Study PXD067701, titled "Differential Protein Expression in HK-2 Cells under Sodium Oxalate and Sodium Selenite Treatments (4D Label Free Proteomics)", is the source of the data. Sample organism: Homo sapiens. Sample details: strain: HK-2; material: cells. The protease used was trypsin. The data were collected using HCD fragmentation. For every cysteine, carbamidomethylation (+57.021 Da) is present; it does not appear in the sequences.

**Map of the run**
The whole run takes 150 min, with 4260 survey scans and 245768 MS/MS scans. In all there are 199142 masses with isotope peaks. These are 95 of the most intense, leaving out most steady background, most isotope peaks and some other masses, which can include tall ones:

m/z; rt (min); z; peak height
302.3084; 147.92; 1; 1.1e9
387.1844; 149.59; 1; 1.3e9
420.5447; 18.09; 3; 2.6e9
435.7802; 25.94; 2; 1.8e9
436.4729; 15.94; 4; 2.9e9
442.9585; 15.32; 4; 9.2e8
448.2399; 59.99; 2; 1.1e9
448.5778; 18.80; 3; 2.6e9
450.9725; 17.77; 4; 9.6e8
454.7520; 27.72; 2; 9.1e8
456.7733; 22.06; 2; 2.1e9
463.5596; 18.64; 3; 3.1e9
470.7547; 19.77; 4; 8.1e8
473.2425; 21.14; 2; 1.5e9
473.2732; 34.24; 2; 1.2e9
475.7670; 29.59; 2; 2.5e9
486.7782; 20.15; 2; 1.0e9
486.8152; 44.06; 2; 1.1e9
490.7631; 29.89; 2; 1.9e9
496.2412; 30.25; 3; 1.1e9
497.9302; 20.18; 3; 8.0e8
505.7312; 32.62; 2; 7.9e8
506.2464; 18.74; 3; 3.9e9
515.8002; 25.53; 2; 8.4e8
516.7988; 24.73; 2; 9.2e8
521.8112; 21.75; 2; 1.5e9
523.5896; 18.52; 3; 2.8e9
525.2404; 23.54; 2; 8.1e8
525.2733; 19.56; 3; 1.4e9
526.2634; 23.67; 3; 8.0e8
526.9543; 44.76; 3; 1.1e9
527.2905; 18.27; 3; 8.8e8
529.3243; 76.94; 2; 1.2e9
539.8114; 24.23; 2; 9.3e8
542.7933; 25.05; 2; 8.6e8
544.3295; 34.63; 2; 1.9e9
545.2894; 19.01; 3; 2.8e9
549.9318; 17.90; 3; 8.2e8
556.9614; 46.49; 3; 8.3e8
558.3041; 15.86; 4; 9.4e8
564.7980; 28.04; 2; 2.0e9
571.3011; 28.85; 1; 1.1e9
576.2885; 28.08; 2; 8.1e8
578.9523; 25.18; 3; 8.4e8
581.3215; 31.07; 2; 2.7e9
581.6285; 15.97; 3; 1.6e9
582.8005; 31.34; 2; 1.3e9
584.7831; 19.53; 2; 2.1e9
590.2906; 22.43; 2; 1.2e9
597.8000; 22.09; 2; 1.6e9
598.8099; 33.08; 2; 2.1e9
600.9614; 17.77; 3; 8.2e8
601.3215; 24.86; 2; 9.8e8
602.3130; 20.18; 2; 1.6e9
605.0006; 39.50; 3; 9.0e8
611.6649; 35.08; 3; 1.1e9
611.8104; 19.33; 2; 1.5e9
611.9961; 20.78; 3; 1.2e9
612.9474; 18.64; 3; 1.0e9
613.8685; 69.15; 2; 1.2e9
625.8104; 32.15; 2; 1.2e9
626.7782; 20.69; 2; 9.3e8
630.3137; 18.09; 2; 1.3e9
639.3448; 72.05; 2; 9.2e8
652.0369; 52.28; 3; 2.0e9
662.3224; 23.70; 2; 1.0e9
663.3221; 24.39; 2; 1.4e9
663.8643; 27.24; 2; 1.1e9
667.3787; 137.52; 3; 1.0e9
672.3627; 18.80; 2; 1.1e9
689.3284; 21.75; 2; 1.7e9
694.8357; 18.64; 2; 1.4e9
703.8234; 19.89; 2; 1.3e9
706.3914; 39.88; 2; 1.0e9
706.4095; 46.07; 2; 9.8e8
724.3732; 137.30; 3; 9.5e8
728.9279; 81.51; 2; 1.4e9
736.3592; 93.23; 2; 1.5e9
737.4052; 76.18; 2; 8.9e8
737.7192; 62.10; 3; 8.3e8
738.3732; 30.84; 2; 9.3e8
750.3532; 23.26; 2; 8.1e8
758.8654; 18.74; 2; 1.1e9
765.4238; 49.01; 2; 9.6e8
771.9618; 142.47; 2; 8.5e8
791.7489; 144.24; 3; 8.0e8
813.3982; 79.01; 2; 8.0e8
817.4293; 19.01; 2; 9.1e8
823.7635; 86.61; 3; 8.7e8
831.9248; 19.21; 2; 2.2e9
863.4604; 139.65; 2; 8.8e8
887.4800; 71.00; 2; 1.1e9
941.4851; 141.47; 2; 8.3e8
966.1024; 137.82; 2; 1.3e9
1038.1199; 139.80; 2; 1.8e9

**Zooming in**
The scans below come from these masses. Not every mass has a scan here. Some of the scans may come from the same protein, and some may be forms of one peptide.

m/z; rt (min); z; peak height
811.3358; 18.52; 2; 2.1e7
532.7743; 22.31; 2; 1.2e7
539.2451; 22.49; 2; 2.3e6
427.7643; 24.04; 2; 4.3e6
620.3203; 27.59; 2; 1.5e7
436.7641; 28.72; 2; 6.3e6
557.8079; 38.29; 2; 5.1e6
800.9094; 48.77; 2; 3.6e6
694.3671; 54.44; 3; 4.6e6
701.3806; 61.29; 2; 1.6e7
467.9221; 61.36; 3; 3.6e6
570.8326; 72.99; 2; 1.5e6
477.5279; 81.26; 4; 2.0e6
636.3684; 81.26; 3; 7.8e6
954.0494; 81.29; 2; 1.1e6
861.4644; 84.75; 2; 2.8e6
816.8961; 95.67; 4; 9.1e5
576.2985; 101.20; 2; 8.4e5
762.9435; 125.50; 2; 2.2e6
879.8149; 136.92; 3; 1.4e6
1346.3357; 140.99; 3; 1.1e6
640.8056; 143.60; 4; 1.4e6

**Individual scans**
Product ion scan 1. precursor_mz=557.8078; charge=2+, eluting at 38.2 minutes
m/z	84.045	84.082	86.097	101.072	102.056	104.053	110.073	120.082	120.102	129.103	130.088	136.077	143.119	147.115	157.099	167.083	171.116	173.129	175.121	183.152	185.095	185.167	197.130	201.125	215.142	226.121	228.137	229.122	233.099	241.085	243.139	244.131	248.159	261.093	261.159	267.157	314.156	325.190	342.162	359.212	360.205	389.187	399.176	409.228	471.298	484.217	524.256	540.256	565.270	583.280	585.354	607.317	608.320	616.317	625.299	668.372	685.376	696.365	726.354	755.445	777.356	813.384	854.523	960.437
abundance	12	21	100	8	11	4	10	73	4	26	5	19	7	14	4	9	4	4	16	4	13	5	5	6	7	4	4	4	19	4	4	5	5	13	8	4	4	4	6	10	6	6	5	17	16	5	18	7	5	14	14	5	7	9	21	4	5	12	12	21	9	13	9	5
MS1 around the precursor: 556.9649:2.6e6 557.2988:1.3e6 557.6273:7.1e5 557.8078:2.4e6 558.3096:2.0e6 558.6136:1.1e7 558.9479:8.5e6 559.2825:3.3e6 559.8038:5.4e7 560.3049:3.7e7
Peaks accounted for: 147.115 -> y1 +K, 261.159 -> y2 +N, 471.298 -> y4 +PL, 755.445 -> y7 +GIN, 854.523 -> y8 +V, 261.093 -> b2 +EM, 129.103 -> y1-18, 130.088 -> y1-17, 244.131 -> y2-17, 399.176 -> b4-18, 102.056 -> a1, 233.099 -> a2, 325.190 -> int. INP, 84.045 -> Imm-E-18, 84.082 -> Imm-K-17, 86.097 -> Imm-L/I, 104.053 -> Imm-M
Rank 1: EMVGINPLNK
Chance of being right: 0.99
From: C-type lectin domain family 4 member E (CLEC4E, Q9ULY5)

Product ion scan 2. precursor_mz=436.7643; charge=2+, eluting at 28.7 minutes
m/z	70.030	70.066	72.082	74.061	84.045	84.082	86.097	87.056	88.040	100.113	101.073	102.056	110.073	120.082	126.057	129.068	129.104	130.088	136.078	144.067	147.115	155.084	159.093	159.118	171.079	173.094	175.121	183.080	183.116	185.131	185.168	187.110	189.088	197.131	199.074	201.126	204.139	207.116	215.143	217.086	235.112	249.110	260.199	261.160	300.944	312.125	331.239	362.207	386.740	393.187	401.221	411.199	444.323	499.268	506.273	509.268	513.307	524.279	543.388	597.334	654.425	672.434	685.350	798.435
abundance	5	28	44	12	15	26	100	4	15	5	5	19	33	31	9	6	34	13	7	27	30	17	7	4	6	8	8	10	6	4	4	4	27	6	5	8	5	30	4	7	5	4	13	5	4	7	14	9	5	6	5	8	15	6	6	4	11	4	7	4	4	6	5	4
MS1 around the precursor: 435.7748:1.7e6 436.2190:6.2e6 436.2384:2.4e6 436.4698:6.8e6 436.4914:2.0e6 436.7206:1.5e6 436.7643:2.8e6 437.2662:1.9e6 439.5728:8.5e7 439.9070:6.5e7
Peaks accounted for: 147.115 -> y1 +K, 260.199 -> y2 +L, 331.239 -> y3 +A, 444.323 -> y4 +L, 543.388 -> y5 +V, 672.434 -> y6 +E, 129.104 -> y1-18, 130.088 -> y1-17, 654.425 -> y6-18, 183.080 -> b2-18, 312.125 -> b3-18, 411.199 -> b4-18, 524.279 -> b5-18, 102.056 -> a1, 173.094 -> a2, 72.082 -> Imm-V, 84.045 -> Imm-E-18, 84.082 -> Imm-K-17, 86.097 -> Imm-L/I
Rank 1: EAEVLALK
Chance of being right: 0.99
From: Merlin (NF2, P35240)

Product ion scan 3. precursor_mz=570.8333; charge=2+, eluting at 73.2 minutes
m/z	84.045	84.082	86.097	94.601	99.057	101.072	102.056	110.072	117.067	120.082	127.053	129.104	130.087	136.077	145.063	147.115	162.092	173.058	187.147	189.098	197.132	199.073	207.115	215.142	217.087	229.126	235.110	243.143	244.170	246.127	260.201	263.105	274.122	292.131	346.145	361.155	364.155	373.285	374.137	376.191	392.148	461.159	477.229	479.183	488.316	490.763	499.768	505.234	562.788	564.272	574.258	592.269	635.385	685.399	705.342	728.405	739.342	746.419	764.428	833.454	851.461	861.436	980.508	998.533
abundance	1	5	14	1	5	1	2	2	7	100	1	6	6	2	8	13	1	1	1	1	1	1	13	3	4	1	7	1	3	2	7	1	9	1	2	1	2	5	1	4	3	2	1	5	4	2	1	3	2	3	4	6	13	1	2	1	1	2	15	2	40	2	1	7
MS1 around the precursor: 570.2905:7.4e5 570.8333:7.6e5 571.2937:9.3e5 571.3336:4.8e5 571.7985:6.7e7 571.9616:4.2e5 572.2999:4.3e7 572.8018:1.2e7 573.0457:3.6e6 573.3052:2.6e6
Peaks accounted for: none made
Rank 1: no peptide assigned

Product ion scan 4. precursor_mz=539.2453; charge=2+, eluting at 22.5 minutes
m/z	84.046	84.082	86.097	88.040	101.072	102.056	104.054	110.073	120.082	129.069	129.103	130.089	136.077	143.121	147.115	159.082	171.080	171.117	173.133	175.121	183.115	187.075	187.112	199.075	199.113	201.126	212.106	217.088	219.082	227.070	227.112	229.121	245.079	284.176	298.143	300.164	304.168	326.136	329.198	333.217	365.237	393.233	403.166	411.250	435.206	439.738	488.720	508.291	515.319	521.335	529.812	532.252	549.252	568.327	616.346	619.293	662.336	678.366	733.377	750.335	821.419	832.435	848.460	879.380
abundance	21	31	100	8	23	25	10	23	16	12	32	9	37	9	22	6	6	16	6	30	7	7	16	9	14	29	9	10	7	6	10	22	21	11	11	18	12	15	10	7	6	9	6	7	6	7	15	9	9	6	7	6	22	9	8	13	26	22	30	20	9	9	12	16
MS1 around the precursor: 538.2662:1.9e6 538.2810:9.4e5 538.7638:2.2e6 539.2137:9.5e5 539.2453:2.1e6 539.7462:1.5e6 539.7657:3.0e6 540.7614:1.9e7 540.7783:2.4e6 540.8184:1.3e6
Peaks accounted for: 175.121 -> y1 +R, 304.168 -> y2 +E, 619.293 -> y4 +WE, 750.335 -> y5 +M, 879.380 -> y6 +E, 488.720 -> y7(2+) +P, 199.113 -> b2 +TP, 171.117 -> a2, 300.164 -> a3, 84.046 -> Imm-E-18, 102.056 -> Imm-E, 104.054 -> Imm-M
Rank 1: TPEMWEER
Chance of being right: 0.90
From: Merlin (NF2, P35240)

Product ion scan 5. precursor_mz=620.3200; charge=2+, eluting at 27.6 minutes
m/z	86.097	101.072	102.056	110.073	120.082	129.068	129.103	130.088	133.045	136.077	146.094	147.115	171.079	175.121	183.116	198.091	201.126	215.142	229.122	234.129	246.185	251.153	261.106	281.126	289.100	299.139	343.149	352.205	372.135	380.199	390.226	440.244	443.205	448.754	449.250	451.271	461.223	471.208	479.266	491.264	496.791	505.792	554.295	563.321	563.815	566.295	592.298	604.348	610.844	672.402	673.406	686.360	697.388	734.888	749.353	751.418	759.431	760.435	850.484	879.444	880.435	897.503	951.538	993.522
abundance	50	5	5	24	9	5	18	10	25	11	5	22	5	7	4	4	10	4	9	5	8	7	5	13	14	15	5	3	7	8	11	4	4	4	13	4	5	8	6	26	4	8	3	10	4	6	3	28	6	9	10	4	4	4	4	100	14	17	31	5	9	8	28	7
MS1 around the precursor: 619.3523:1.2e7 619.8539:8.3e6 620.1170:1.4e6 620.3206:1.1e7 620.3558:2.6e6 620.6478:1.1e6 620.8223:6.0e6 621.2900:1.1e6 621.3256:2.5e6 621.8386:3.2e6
Peaks accounted for: 175.121 -> y1 +R, 491.264 -> y5, 604.348 -> y6 +I, 751.418 -> y7 +F, 850.484 -> y8 +V, 951.538 -> y9 +T, 129.068 -> b2 +AG, 289.100 -> b3 +C, 372.135 -> b4-18, 471.208 -> b5-18, 101.072 -> a2, 261.106 -> a3, 183.116 -> int. TV-18, 201.126 -> int. TV, 215.142 -> int. IT, 86.097 -> Imm-L/I, 120.082 -> Imm-F, 133.045 -> Imm-C(cam)
Rank 1: AGCTVFITGASR
Chance of being right: 0.99
From: Hydroxysteroid dehydrogenase-like protein 2 (HSDL2, Q6YN16)

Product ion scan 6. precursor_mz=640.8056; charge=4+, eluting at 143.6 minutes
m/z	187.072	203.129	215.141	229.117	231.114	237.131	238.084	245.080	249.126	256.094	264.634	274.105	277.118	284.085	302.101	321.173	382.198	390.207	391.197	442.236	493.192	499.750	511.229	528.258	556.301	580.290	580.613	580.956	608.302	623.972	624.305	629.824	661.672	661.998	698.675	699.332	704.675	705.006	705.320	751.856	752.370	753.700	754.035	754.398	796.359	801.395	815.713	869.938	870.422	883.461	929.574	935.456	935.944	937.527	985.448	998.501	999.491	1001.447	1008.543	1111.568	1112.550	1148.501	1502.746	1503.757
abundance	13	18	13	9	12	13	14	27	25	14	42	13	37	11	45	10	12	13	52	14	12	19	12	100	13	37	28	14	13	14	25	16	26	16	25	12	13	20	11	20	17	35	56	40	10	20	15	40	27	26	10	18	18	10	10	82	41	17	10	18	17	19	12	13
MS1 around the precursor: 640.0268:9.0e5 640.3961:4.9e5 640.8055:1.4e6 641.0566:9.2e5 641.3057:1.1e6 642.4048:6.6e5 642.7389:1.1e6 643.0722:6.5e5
Peaks accounted for: 391.197 -> y3 +SER, 528.258 -> y4 +H, 264.634 -> y4(2+), 321.173 -> y5(2+) +L, 883.461 -> y7 +EL, 442.236 -> y7(2+), 998.501 -> y8 +D, 499.750 -> y8(2+), 1111.568 -> y9 +I, 556.301 -> y9(2+), 629.824 -> y10(2+) +F, 1502.746 -> y12 +DE, 751.856 -> y12(2+), 801.395 -> y13(2+) +V, 869.938 -> y14(2+) +H, 580.290 -> y14(3+), 935.456 -> y15(2+) +M, 623.972 -> y15(3+), 661.672 -> y16(3+) +L, 704.675 -> y17(3+) +E, 753.700 -> y18(3+) +F, 815.713 -> y20(3+) +GE, 302.101 -> b3 +N(+0.98)GE, 511.229 -> y4-17, 624.305 -> y5-17, 284.085 -> b3-18, 274.105 -> a3, 187.072 -> int. GE, 245.080 -> int. DE, 249.126 -> int. EF-28, 277.118 -> int. EF, 390.207 -> int. FEL, 705.006 -> y17(3+) M+1, 754.035 -> y18(3+) M+1, 1503.757 -> y12 M+1
Rank 1: N(+0.98)GEFELMHVDEFIDELLHSER
Chance of being right: 0.95
From: Pre-mRNA-splicing factor 38A (PRPF38A, Q8NAV1)

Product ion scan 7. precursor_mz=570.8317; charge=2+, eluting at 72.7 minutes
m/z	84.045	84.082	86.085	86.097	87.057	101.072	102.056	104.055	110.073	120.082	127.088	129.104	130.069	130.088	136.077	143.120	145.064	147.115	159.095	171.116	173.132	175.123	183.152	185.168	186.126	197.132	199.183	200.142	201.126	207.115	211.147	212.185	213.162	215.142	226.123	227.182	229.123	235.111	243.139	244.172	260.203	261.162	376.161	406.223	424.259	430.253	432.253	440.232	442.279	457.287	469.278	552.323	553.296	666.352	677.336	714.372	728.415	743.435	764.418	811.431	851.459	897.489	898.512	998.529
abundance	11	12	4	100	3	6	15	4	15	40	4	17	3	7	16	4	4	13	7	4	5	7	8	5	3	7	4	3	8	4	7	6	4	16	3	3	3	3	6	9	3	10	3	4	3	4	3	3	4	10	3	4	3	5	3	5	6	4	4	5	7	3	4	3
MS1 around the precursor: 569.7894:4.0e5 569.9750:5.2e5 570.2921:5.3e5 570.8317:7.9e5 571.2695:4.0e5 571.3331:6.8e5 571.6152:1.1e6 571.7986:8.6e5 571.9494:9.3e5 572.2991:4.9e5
Peaks accounted for: 147.115 -> y1 +K, 244.172 -> y2 +P, 430.253 -> y3 +W, 728.415 -> y6 +NAL, 898.512 -> y8 +AV, 243.139 -> b2 +EI, 897.489 -> b8, 129.104 -> y1-18, 130.088 -> y1-17, 102.056 -> a1, 215.142 -> a2, 84.045 -> Imm-E-18, 84.082 -> Imm-K-17, 86.097 -> Imm-L/I, 87.057 -> Imm-N, 159.095 -> Imm-W
Rank 1: EIAVNALWPK
Chance of being right: 0.50
Lower-ranked matches: anything else (0.50)
From: Hydroxysteroid dehydrogenase-like protein 2 (HSDL2, Q6YN16), if the peptide is right

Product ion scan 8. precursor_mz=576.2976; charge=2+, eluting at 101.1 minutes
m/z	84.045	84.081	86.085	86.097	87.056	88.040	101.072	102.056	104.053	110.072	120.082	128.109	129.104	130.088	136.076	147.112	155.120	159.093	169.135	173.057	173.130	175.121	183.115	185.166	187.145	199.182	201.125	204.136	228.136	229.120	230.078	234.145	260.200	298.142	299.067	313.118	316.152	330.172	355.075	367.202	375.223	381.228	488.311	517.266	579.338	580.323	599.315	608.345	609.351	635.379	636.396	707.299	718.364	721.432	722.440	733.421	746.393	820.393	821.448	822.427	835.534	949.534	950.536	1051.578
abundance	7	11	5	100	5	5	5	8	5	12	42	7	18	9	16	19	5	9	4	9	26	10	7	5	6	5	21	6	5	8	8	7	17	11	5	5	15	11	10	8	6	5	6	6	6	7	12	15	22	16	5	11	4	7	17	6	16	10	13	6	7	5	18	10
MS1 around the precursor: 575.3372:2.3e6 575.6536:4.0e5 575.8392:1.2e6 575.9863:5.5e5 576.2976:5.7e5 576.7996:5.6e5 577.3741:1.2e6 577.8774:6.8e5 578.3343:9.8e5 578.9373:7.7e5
Peaks accounted for: 147.112 -> y1 +K, 260.200 -> y2 +L, 375.223 -> y3 +D, 488.311 -> y4 +L, 635.379 -> y5 +F, 821.448 -> y6 +W, 173.057 -> b2 +DG, 230.078 -> b3 +G, 129.104 -> y1-18, 130.088 -> y1-17, 313.118 -> b4-18, 88.040 -> a1, 84.081 -> Imm-K-17, 86.097 -> Imm-L/I, 120.082 -> Imm-F, 159.093 -> Imm-W
Rank 1: DGGTWFLDLK
Chance of being right: 0.99
From: Hydroxysteroid dehydrogenase-like protein 2 (HSDL2, Q6YN16)

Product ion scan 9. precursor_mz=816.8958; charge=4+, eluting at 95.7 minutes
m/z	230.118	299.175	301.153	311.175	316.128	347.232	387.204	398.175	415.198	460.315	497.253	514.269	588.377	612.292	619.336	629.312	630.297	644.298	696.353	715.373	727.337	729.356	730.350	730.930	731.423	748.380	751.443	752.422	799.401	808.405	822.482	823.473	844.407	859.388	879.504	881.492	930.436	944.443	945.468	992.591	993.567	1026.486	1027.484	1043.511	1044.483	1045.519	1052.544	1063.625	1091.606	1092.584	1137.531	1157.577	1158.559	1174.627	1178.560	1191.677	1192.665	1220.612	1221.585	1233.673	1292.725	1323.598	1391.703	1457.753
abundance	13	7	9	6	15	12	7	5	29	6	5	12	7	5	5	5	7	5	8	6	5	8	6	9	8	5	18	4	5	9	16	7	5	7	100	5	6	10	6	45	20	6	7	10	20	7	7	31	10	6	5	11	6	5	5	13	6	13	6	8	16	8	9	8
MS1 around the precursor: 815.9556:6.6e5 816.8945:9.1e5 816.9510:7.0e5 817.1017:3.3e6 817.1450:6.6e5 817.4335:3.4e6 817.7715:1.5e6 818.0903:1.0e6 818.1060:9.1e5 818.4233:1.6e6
Peaks accounted for: 1137.531 -> y19(2+), 844.407 -> b8
Rank 1: DLGTESQIFISRTYDATTHFETTCDDIK
Chance of being right: 0.35
Lower-ranked matches: anything else (0.65)

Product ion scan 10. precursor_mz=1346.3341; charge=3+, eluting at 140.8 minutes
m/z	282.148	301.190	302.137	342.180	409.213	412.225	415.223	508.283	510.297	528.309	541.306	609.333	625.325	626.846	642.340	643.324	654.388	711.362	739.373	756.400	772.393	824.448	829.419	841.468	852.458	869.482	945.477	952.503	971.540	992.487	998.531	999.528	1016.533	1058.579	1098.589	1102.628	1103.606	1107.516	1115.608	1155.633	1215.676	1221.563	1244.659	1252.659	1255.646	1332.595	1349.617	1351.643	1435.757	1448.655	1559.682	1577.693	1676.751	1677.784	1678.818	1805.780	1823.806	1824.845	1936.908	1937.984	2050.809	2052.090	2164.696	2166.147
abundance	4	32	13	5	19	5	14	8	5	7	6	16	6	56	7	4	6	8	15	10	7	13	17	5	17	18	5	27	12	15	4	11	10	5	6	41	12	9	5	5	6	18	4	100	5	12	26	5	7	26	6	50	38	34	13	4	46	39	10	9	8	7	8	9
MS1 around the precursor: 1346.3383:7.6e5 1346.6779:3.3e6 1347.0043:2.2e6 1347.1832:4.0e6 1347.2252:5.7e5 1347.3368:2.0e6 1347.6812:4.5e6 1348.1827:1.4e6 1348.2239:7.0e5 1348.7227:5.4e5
Peaks accounted for: 301.190 -> y3 +PGK, 971.540 -> y9, 1058.579 -> y10 +S, 1155.633 -> y11 +P, 626.846 -> y12(2+) +P, 541.306 -> b6, 654.388 -> b7 +L, 412.225 -> y4-17, 998.531 -> y19-17(2+), 1823.806 -> b17-17, 282.148 -> int. PPS
Rank 1: SPVSGILFNNEMDDFSSPSITNEFGVPPSPANFIQPGK
Chance of being right: 0.60
Lower-ranked matches: anything else (0.40)
From: Glutathione hydrolase 1 proenzyme (GGT1, P19440), if the peptide is right

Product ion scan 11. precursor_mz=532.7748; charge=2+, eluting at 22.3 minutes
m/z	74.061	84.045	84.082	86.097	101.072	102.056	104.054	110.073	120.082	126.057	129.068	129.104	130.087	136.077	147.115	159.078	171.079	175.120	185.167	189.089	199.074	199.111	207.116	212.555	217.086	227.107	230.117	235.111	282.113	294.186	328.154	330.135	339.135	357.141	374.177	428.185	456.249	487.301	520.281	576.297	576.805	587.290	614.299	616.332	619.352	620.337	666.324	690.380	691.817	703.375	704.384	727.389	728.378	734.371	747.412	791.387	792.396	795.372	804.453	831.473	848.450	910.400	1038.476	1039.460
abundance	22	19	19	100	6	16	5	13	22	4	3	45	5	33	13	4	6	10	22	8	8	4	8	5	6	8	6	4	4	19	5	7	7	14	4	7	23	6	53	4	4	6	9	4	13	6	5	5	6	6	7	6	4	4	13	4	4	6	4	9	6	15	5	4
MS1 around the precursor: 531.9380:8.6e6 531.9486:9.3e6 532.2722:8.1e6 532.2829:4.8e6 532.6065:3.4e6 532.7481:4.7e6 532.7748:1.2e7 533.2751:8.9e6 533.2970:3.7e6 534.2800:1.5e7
Peaks accounted for: 147.115 -> y1 +K, 294.186 -> y2 +F, 520.281 -> y4 +PE, 619.352 -> y5 +V, 690.380 -> y6 +A, 747.412 -> y7 +G, 848.450 -> y8 +T, 217.086 -> b2 +ES, 129.104 -> y1-18, 130.087 -> y1-17, 199.074 -> b2-18, 357.141 -> b4-18, 428.185 -> b5-18, 102.056 -> a1, 189.089 -> a2, 230.117 -> int. TGA, 374.177 -> int. PEF, 74.061 -> Imm-T, 84.045 -> Imm-E-18, 84.082 -> Imm-K-17, 120.082 -> Imm-F
Rank 1: ESTGAVPEFK
Chance of being right: 0.99
From: Hydroxysteroid dehydrogenase-like protein 2 (HSDL2, Q6YN16)

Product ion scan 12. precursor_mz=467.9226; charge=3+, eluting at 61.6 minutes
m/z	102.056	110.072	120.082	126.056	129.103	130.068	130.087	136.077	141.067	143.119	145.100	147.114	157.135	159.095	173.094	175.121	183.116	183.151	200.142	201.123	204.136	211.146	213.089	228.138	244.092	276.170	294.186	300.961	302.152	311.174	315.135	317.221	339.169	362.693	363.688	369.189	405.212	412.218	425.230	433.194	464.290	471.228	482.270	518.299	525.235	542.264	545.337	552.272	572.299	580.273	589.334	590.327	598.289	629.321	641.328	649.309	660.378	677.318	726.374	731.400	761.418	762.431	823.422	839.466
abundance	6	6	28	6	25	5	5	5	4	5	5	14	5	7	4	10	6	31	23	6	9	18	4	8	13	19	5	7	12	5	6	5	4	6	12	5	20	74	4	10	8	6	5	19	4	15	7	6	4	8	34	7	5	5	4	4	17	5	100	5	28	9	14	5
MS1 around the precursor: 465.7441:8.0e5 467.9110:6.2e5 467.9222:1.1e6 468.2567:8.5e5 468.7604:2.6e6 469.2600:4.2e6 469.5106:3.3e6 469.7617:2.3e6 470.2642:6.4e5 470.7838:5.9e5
Peaks accounted for: 175.121 -> y1 +R, 276.170 -> y2 +T, 405.212 -> y3 +E, 518.299 -> y4 +L, 589.334 -> y5 +A, 660.378 -> y6 +A, 761.418 -> y7 +T, 228.138 -> b2 +NI, 471.228 -> b4 +DQ, 542.264 -> b5 +A, 641.328 -> b6 +V, 572.299 -> y5-17, 525.235 -> b5-17, 200.142 -> a2, 315.135 -> int. DQA, 102.056 -> Imm-E
Rank 1: NIDQAVTAALETR
Chance of being right: 0.99
From: Glutathione hydrolase 1 proenzyme (GGT1, P19440) (or a close relative)

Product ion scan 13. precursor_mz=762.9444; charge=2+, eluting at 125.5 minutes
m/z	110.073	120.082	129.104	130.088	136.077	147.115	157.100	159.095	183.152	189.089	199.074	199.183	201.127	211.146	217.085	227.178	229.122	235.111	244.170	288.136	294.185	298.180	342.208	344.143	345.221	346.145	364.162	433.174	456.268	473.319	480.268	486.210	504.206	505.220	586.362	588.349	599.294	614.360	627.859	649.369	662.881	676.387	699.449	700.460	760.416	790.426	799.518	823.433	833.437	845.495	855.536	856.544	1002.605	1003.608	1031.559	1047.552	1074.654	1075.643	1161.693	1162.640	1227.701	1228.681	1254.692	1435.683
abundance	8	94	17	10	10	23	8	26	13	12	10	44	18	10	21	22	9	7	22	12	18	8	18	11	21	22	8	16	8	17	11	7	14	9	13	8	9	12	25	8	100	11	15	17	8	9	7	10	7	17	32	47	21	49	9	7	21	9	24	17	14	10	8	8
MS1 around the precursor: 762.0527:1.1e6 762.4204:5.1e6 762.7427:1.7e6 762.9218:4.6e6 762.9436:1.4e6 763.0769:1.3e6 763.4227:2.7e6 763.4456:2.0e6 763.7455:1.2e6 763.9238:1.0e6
Peaks accounted for: 147.115 -> y1 +K, 294.185 -> y2 +F, 480.268 -> y3 +W, 676.387 -> y5 +PV, 790.426 -> y6 +N, 1227.701 -> y10, 614.360 -> y10(2+), 662.881 -> y11(2+) +P, 201.127 -> b2 +IS, 298.180 -> b3 +P, 129.104 -> y1-18, 130.088 -> y1-17, 120.082 -> Imm-F, 159.095 -> Imm-W
Rank 1: ISPPLNLNPVWFK
Chance of being right: 0.99
From: Hydroxysteroid dehydrogenase-like protein 2 (HSDL2, Q6YN16)

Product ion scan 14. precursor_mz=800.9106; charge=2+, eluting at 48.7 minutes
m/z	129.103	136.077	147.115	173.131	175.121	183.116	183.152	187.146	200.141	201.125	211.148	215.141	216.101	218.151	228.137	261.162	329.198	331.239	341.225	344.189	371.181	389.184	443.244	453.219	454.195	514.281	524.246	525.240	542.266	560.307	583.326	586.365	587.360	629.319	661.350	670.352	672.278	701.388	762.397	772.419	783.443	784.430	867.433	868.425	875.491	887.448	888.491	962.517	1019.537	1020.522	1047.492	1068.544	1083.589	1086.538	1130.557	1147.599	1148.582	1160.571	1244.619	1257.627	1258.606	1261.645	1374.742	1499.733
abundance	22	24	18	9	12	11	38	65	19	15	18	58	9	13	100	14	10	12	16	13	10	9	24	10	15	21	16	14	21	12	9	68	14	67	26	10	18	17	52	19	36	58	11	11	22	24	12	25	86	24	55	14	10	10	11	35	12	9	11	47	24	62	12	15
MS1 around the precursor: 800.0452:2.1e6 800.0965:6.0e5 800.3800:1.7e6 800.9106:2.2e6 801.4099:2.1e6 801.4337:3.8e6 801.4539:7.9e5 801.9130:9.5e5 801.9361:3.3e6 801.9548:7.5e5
Peaks accounted for: 147.115 -> y1 +K, 218.151 -> y2 +A, 331.239 -> y3 +L, 586.365 -> y6 +PSA, 701.388 -> y7 +D, 772.419 -> y8 +A, 887.448 -> y9 +D, 1047.492 -> y10 +C, 524.246 -> y10(2+), 1160.571 -> y11 +I, 1257.627 -> y12 +P, 629.319 -> y12(2+), 1499.733 -> y14 +LE, 215.141 -> b2 +TL, 344.189 -> b3 +E, 129.103 -> y1-18, 200.141 -> y2-18, 201.125 -> y2-17, 187.146 -> a2
Rank 1: TLEPICDADPSALAK
Chance of being right: 0.99
From: RNA-binding protein 26 (RBM26, Q5T8P6)

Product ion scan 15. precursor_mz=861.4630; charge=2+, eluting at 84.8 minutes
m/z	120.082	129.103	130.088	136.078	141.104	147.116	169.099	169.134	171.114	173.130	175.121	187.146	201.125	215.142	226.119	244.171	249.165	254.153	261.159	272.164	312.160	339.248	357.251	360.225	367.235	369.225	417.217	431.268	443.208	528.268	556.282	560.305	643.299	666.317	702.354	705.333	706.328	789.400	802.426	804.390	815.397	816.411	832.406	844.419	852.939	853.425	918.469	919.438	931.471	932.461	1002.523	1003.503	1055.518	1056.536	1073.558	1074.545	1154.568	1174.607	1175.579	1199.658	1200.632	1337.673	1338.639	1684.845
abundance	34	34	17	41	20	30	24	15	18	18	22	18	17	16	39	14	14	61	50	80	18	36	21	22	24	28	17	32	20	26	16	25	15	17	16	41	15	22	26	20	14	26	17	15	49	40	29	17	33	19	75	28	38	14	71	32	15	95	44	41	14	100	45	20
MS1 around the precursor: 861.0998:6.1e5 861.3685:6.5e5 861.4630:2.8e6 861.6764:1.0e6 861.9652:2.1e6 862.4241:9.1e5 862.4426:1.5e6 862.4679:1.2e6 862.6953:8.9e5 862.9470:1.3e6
Peaks accounted for: 147.116 -> y1 +K, 261.159 -> y3 +GG, 360.225 -> y4 +V, 431.268 -> y5 +A, 560.305 -> y6 +E, 802.426 -> y8 +EI, 931.471 -> y9 +E, 1002.523 -> y10 +A, 1073.558 -> y11 +A, 1174.607 -> y12 +T, 1337.673 -> y13 +Y, 171.114 -> b2 +LG, 272.164 -> b3 +T, 129.103 -> y1-18, 130.088 -> y1-17, 1056.536 -> y11-17, 528.268 -> y11-18(2+), 254.153 -> b3-18, 367.235 -> b4-18, 244.171 -> a3, 852.939 -> p-17(2+), 187.146 -> int. TI-28, 215.142 -> int. TI, 136.078 -> Imm-Y
Rank 1: LGTIYTAAEEIEAVGGK
Chance of being right: 0.99
From: Hydroxysteroid dehydrogenase-like protein 2 (HSDL2, Q6YN16)

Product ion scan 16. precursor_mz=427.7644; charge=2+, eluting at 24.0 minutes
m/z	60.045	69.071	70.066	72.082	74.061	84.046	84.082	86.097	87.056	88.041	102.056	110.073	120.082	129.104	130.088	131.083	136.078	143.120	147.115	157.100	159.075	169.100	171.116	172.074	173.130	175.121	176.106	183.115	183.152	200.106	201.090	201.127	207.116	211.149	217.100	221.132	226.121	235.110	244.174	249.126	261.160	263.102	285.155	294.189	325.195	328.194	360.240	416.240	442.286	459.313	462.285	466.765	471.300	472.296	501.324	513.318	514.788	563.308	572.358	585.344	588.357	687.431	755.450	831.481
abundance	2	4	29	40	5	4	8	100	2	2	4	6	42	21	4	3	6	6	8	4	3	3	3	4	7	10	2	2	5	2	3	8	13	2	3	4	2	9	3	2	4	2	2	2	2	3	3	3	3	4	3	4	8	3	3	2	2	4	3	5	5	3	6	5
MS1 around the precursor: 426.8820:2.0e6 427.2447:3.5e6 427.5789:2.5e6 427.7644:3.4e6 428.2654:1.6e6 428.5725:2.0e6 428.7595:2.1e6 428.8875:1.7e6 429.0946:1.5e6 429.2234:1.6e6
Against scan 1, this peptide measures about 260.09 Da lighter. Recurring here: scan 1's y1, y2, y4 and y7.
Peaks accounted for: 147.115 -> y1 +K, 261.160 -> y2 +N, 471.300 -> y4 +PL, 585.344 -> y5 +N, 755.450 -> y7 +GI, 157.100 -> b2 +VG, 130.088 -> y1-17, 129.104 -> a2, 143.120 -> int. GI-28, 171.116 -> int. GI, 183.152 -> int. PL-28, 211.149 -> int. PL, 70.066 -> Imm-P, 72.082 -> Imm-V, 84.082 -> Imm-K-17, 86.097 -> Imm-L/I, 87.056 -> Imm-N
Rank 1: VGINPLNK
Chance of being right: 0.75
Lower-ranked matches: anything else (0.25)
From: C-type lectin domain family 4 member E (CLEC4E, Q9ULY5), if the peptide is right

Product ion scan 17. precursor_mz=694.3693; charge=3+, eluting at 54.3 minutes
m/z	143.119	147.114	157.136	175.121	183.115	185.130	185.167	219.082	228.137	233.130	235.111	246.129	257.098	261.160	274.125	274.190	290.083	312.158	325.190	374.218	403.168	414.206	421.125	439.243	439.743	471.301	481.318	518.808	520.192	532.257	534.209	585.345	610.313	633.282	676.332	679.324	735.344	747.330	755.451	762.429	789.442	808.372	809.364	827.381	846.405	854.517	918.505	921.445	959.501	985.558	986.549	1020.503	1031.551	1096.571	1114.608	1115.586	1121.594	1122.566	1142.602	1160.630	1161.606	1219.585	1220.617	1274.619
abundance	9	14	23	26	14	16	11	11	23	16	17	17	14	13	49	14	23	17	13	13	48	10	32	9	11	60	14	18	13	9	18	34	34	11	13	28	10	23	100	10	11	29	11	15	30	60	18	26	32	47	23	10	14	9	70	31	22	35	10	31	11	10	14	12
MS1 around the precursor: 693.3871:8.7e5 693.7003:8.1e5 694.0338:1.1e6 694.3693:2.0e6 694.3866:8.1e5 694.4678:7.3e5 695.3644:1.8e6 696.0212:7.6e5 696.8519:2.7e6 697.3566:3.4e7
Against scan 1, the neutral mass is about 966.49 Da heavier. Recurring here: that scan's y1, y2, y4, y7 and y8.
Peaks accounted for: 147.114 -> y1 +K, 261.160 -> y2 +N, 471.301 -> y4 +PL, 585.345 -> y5 +N, 755.451 -> y7 +GI, 854.517 -> y8 +V, 985.558 -> y9 +M, 1114.608 -> y10 +E, 1274.619 -> y11 +C, 228.137 -> b2 +LN, 789.442 -> b6-18, 959.501 -> b16-17(2+), 325.190 -> int. INP, 403.168 -> int. ICE, 421.125 -> int. CEM, 534.209 -> int. ICEM
Rank 1: LNYFRICEMVGINPLNK
Chance of being right: 0.99
From: C-type lectin domain family 4 member E (CLEC4E, Q9ULY5)

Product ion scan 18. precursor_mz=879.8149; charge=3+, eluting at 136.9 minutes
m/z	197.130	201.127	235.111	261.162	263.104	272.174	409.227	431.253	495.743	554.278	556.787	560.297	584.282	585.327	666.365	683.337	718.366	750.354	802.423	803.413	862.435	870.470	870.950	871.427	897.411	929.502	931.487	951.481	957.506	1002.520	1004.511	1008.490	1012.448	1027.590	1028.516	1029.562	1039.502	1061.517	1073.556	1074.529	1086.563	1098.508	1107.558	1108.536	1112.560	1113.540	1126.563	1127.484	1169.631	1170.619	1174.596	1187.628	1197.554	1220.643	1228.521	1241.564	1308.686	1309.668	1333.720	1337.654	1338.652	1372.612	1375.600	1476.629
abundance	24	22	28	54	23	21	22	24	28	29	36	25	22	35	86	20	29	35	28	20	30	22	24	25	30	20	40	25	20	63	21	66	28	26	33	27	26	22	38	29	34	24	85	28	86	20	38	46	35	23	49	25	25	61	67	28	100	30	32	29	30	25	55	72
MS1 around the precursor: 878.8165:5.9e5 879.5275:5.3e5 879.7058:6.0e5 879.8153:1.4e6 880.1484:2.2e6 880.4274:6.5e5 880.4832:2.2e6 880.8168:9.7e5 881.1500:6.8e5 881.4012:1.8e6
Peaks accounted for: 431.253 -> y5, 560.297 -> y6 +E, 802.423 -> y8 +EI, 931.487 -> y9 +E, 1002.520 -> y10 +A, 1073.556 -> y11 +A, 1174.596 -> y12 +T, 1337.654 -> y13 +Y, 803.413 -> b7, 1169.631 -> b11-18, 1170.619 -> b11-17, 585.327 -> b11-18(2+), 1338.652 -> y13 M+1
Rank 1: TAQPHPK(+43.01)LLGTIYTAAEEIEAVGGK
Chance of being right: 0.35
Lower-ranked matches: anything else (0.65)
From: Hydroxysteroid dehydrogenase-like protein 2 (HSDL2, Q6YN16), if the peptide is right

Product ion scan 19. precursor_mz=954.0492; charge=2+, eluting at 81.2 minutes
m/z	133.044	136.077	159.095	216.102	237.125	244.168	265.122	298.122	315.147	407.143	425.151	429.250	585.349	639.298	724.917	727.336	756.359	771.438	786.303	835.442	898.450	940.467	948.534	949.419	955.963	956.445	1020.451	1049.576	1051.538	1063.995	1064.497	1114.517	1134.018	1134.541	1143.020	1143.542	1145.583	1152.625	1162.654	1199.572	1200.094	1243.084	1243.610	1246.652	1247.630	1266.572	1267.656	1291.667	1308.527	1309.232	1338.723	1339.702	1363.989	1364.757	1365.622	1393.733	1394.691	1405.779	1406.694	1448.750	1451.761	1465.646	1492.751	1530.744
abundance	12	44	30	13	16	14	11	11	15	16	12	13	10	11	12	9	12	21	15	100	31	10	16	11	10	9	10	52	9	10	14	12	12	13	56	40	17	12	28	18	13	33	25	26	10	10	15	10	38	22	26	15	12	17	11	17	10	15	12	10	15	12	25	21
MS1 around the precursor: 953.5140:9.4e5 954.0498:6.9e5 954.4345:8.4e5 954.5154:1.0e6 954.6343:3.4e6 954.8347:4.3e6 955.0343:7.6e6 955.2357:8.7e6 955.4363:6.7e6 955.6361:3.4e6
Peaks accounted for: 244.168 -> y2 +PK, 1152.625 -> y10, 1267.656 -> y11 +D, 1338.723 -> y12 +A, 1451.761 -> y13 +I, 136.077 -> Imm-Y
Rank 1: KVDIIADAAYSIFQKPK
Chance of being right: 0.90
From: Hydroxysteroid dehydrogenase-like protein 2 (HSDL2, Q6YN16)

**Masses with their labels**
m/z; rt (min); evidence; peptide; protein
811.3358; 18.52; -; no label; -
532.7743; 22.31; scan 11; ESTGAVPEFK; HSDL2
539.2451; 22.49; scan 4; TPEMWEER; NF2
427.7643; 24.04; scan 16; VGINPLNK (uncertain); CLEC4E, if the peptide is right
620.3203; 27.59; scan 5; AGCTVFITGASR; HSDL2
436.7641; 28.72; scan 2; EAEVLALK; NF2
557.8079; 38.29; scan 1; EMVGINPLNK; CLEC4E
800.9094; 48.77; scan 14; TLEPICDADPSALAK; RBM26
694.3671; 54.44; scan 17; LNYFRICEMVGINPLNK; CLEC4E
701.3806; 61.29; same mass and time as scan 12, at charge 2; NIDQAVTAALETR; GGT1 (or a close relative)
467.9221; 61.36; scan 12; NIDQAVTAALETR; GGT1 (or a close relative)
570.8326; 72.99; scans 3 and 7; EIAVNALWPK (uncertain); HSDL2, if the peptide is right
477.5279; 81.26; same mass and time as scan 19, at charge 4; KVDIIADAAYSIFQKPK; HSDL2
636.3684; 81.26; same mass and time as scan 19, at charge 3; KVDIIADAAYSIFQKPK; HSDL2
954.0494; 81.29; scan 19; KVDIIADAAYSIFQKPK; HSDL2
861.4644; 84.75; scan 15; LGTIYTAAEEIEAVGGK; HSDL2
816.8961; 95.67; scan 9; DLGTESQIFISRTYDATTHFETTCDDIK (only a guess); -
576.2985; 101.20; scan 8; DGGTWFLDLK; HSDL2
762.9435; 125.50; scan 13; ISPPLNLNPVWFK; HSDL2
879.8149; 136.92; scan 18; TAQPHPK(+43.01)LLGTIYTAAEEIEAVGGK (only a guess); HSDL2, if the peptide is right
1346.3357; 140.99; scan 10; SPVSGILFNNEMDDFSSPSITNEFGVPPSPANFIQPGK (uncertain); GGT1, if the peptide is right
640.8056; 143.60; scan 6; N(+0.98)GEFELMHVDEFIDELLHSER; PRPF38A

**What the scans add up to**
- Scans 1 and 17: 2 peptides of C-type lectin domain family 4 member E (CLEC4E, Q9ULY5). These scans cover residues 199-215 of its 219 residues. Scan 16 may belong here too.
- Scans 2 and 4: 2 peptides of Merlin (NF2, P35240). These scans cover residues 180-187 and 432-439 of its 595 residues.
- Scans 5, 8, 11, 13, 15 and 19: 6 peptides of Hydroxysteroid dehydrogenase-like protein 2 (HSDL2, Q6YN16). These scans cover residues 9-20, 51-67, 151-163, 220-236, 286-295 and 341-350 of its 418 residues. Scans 7 and 18 may belong here too.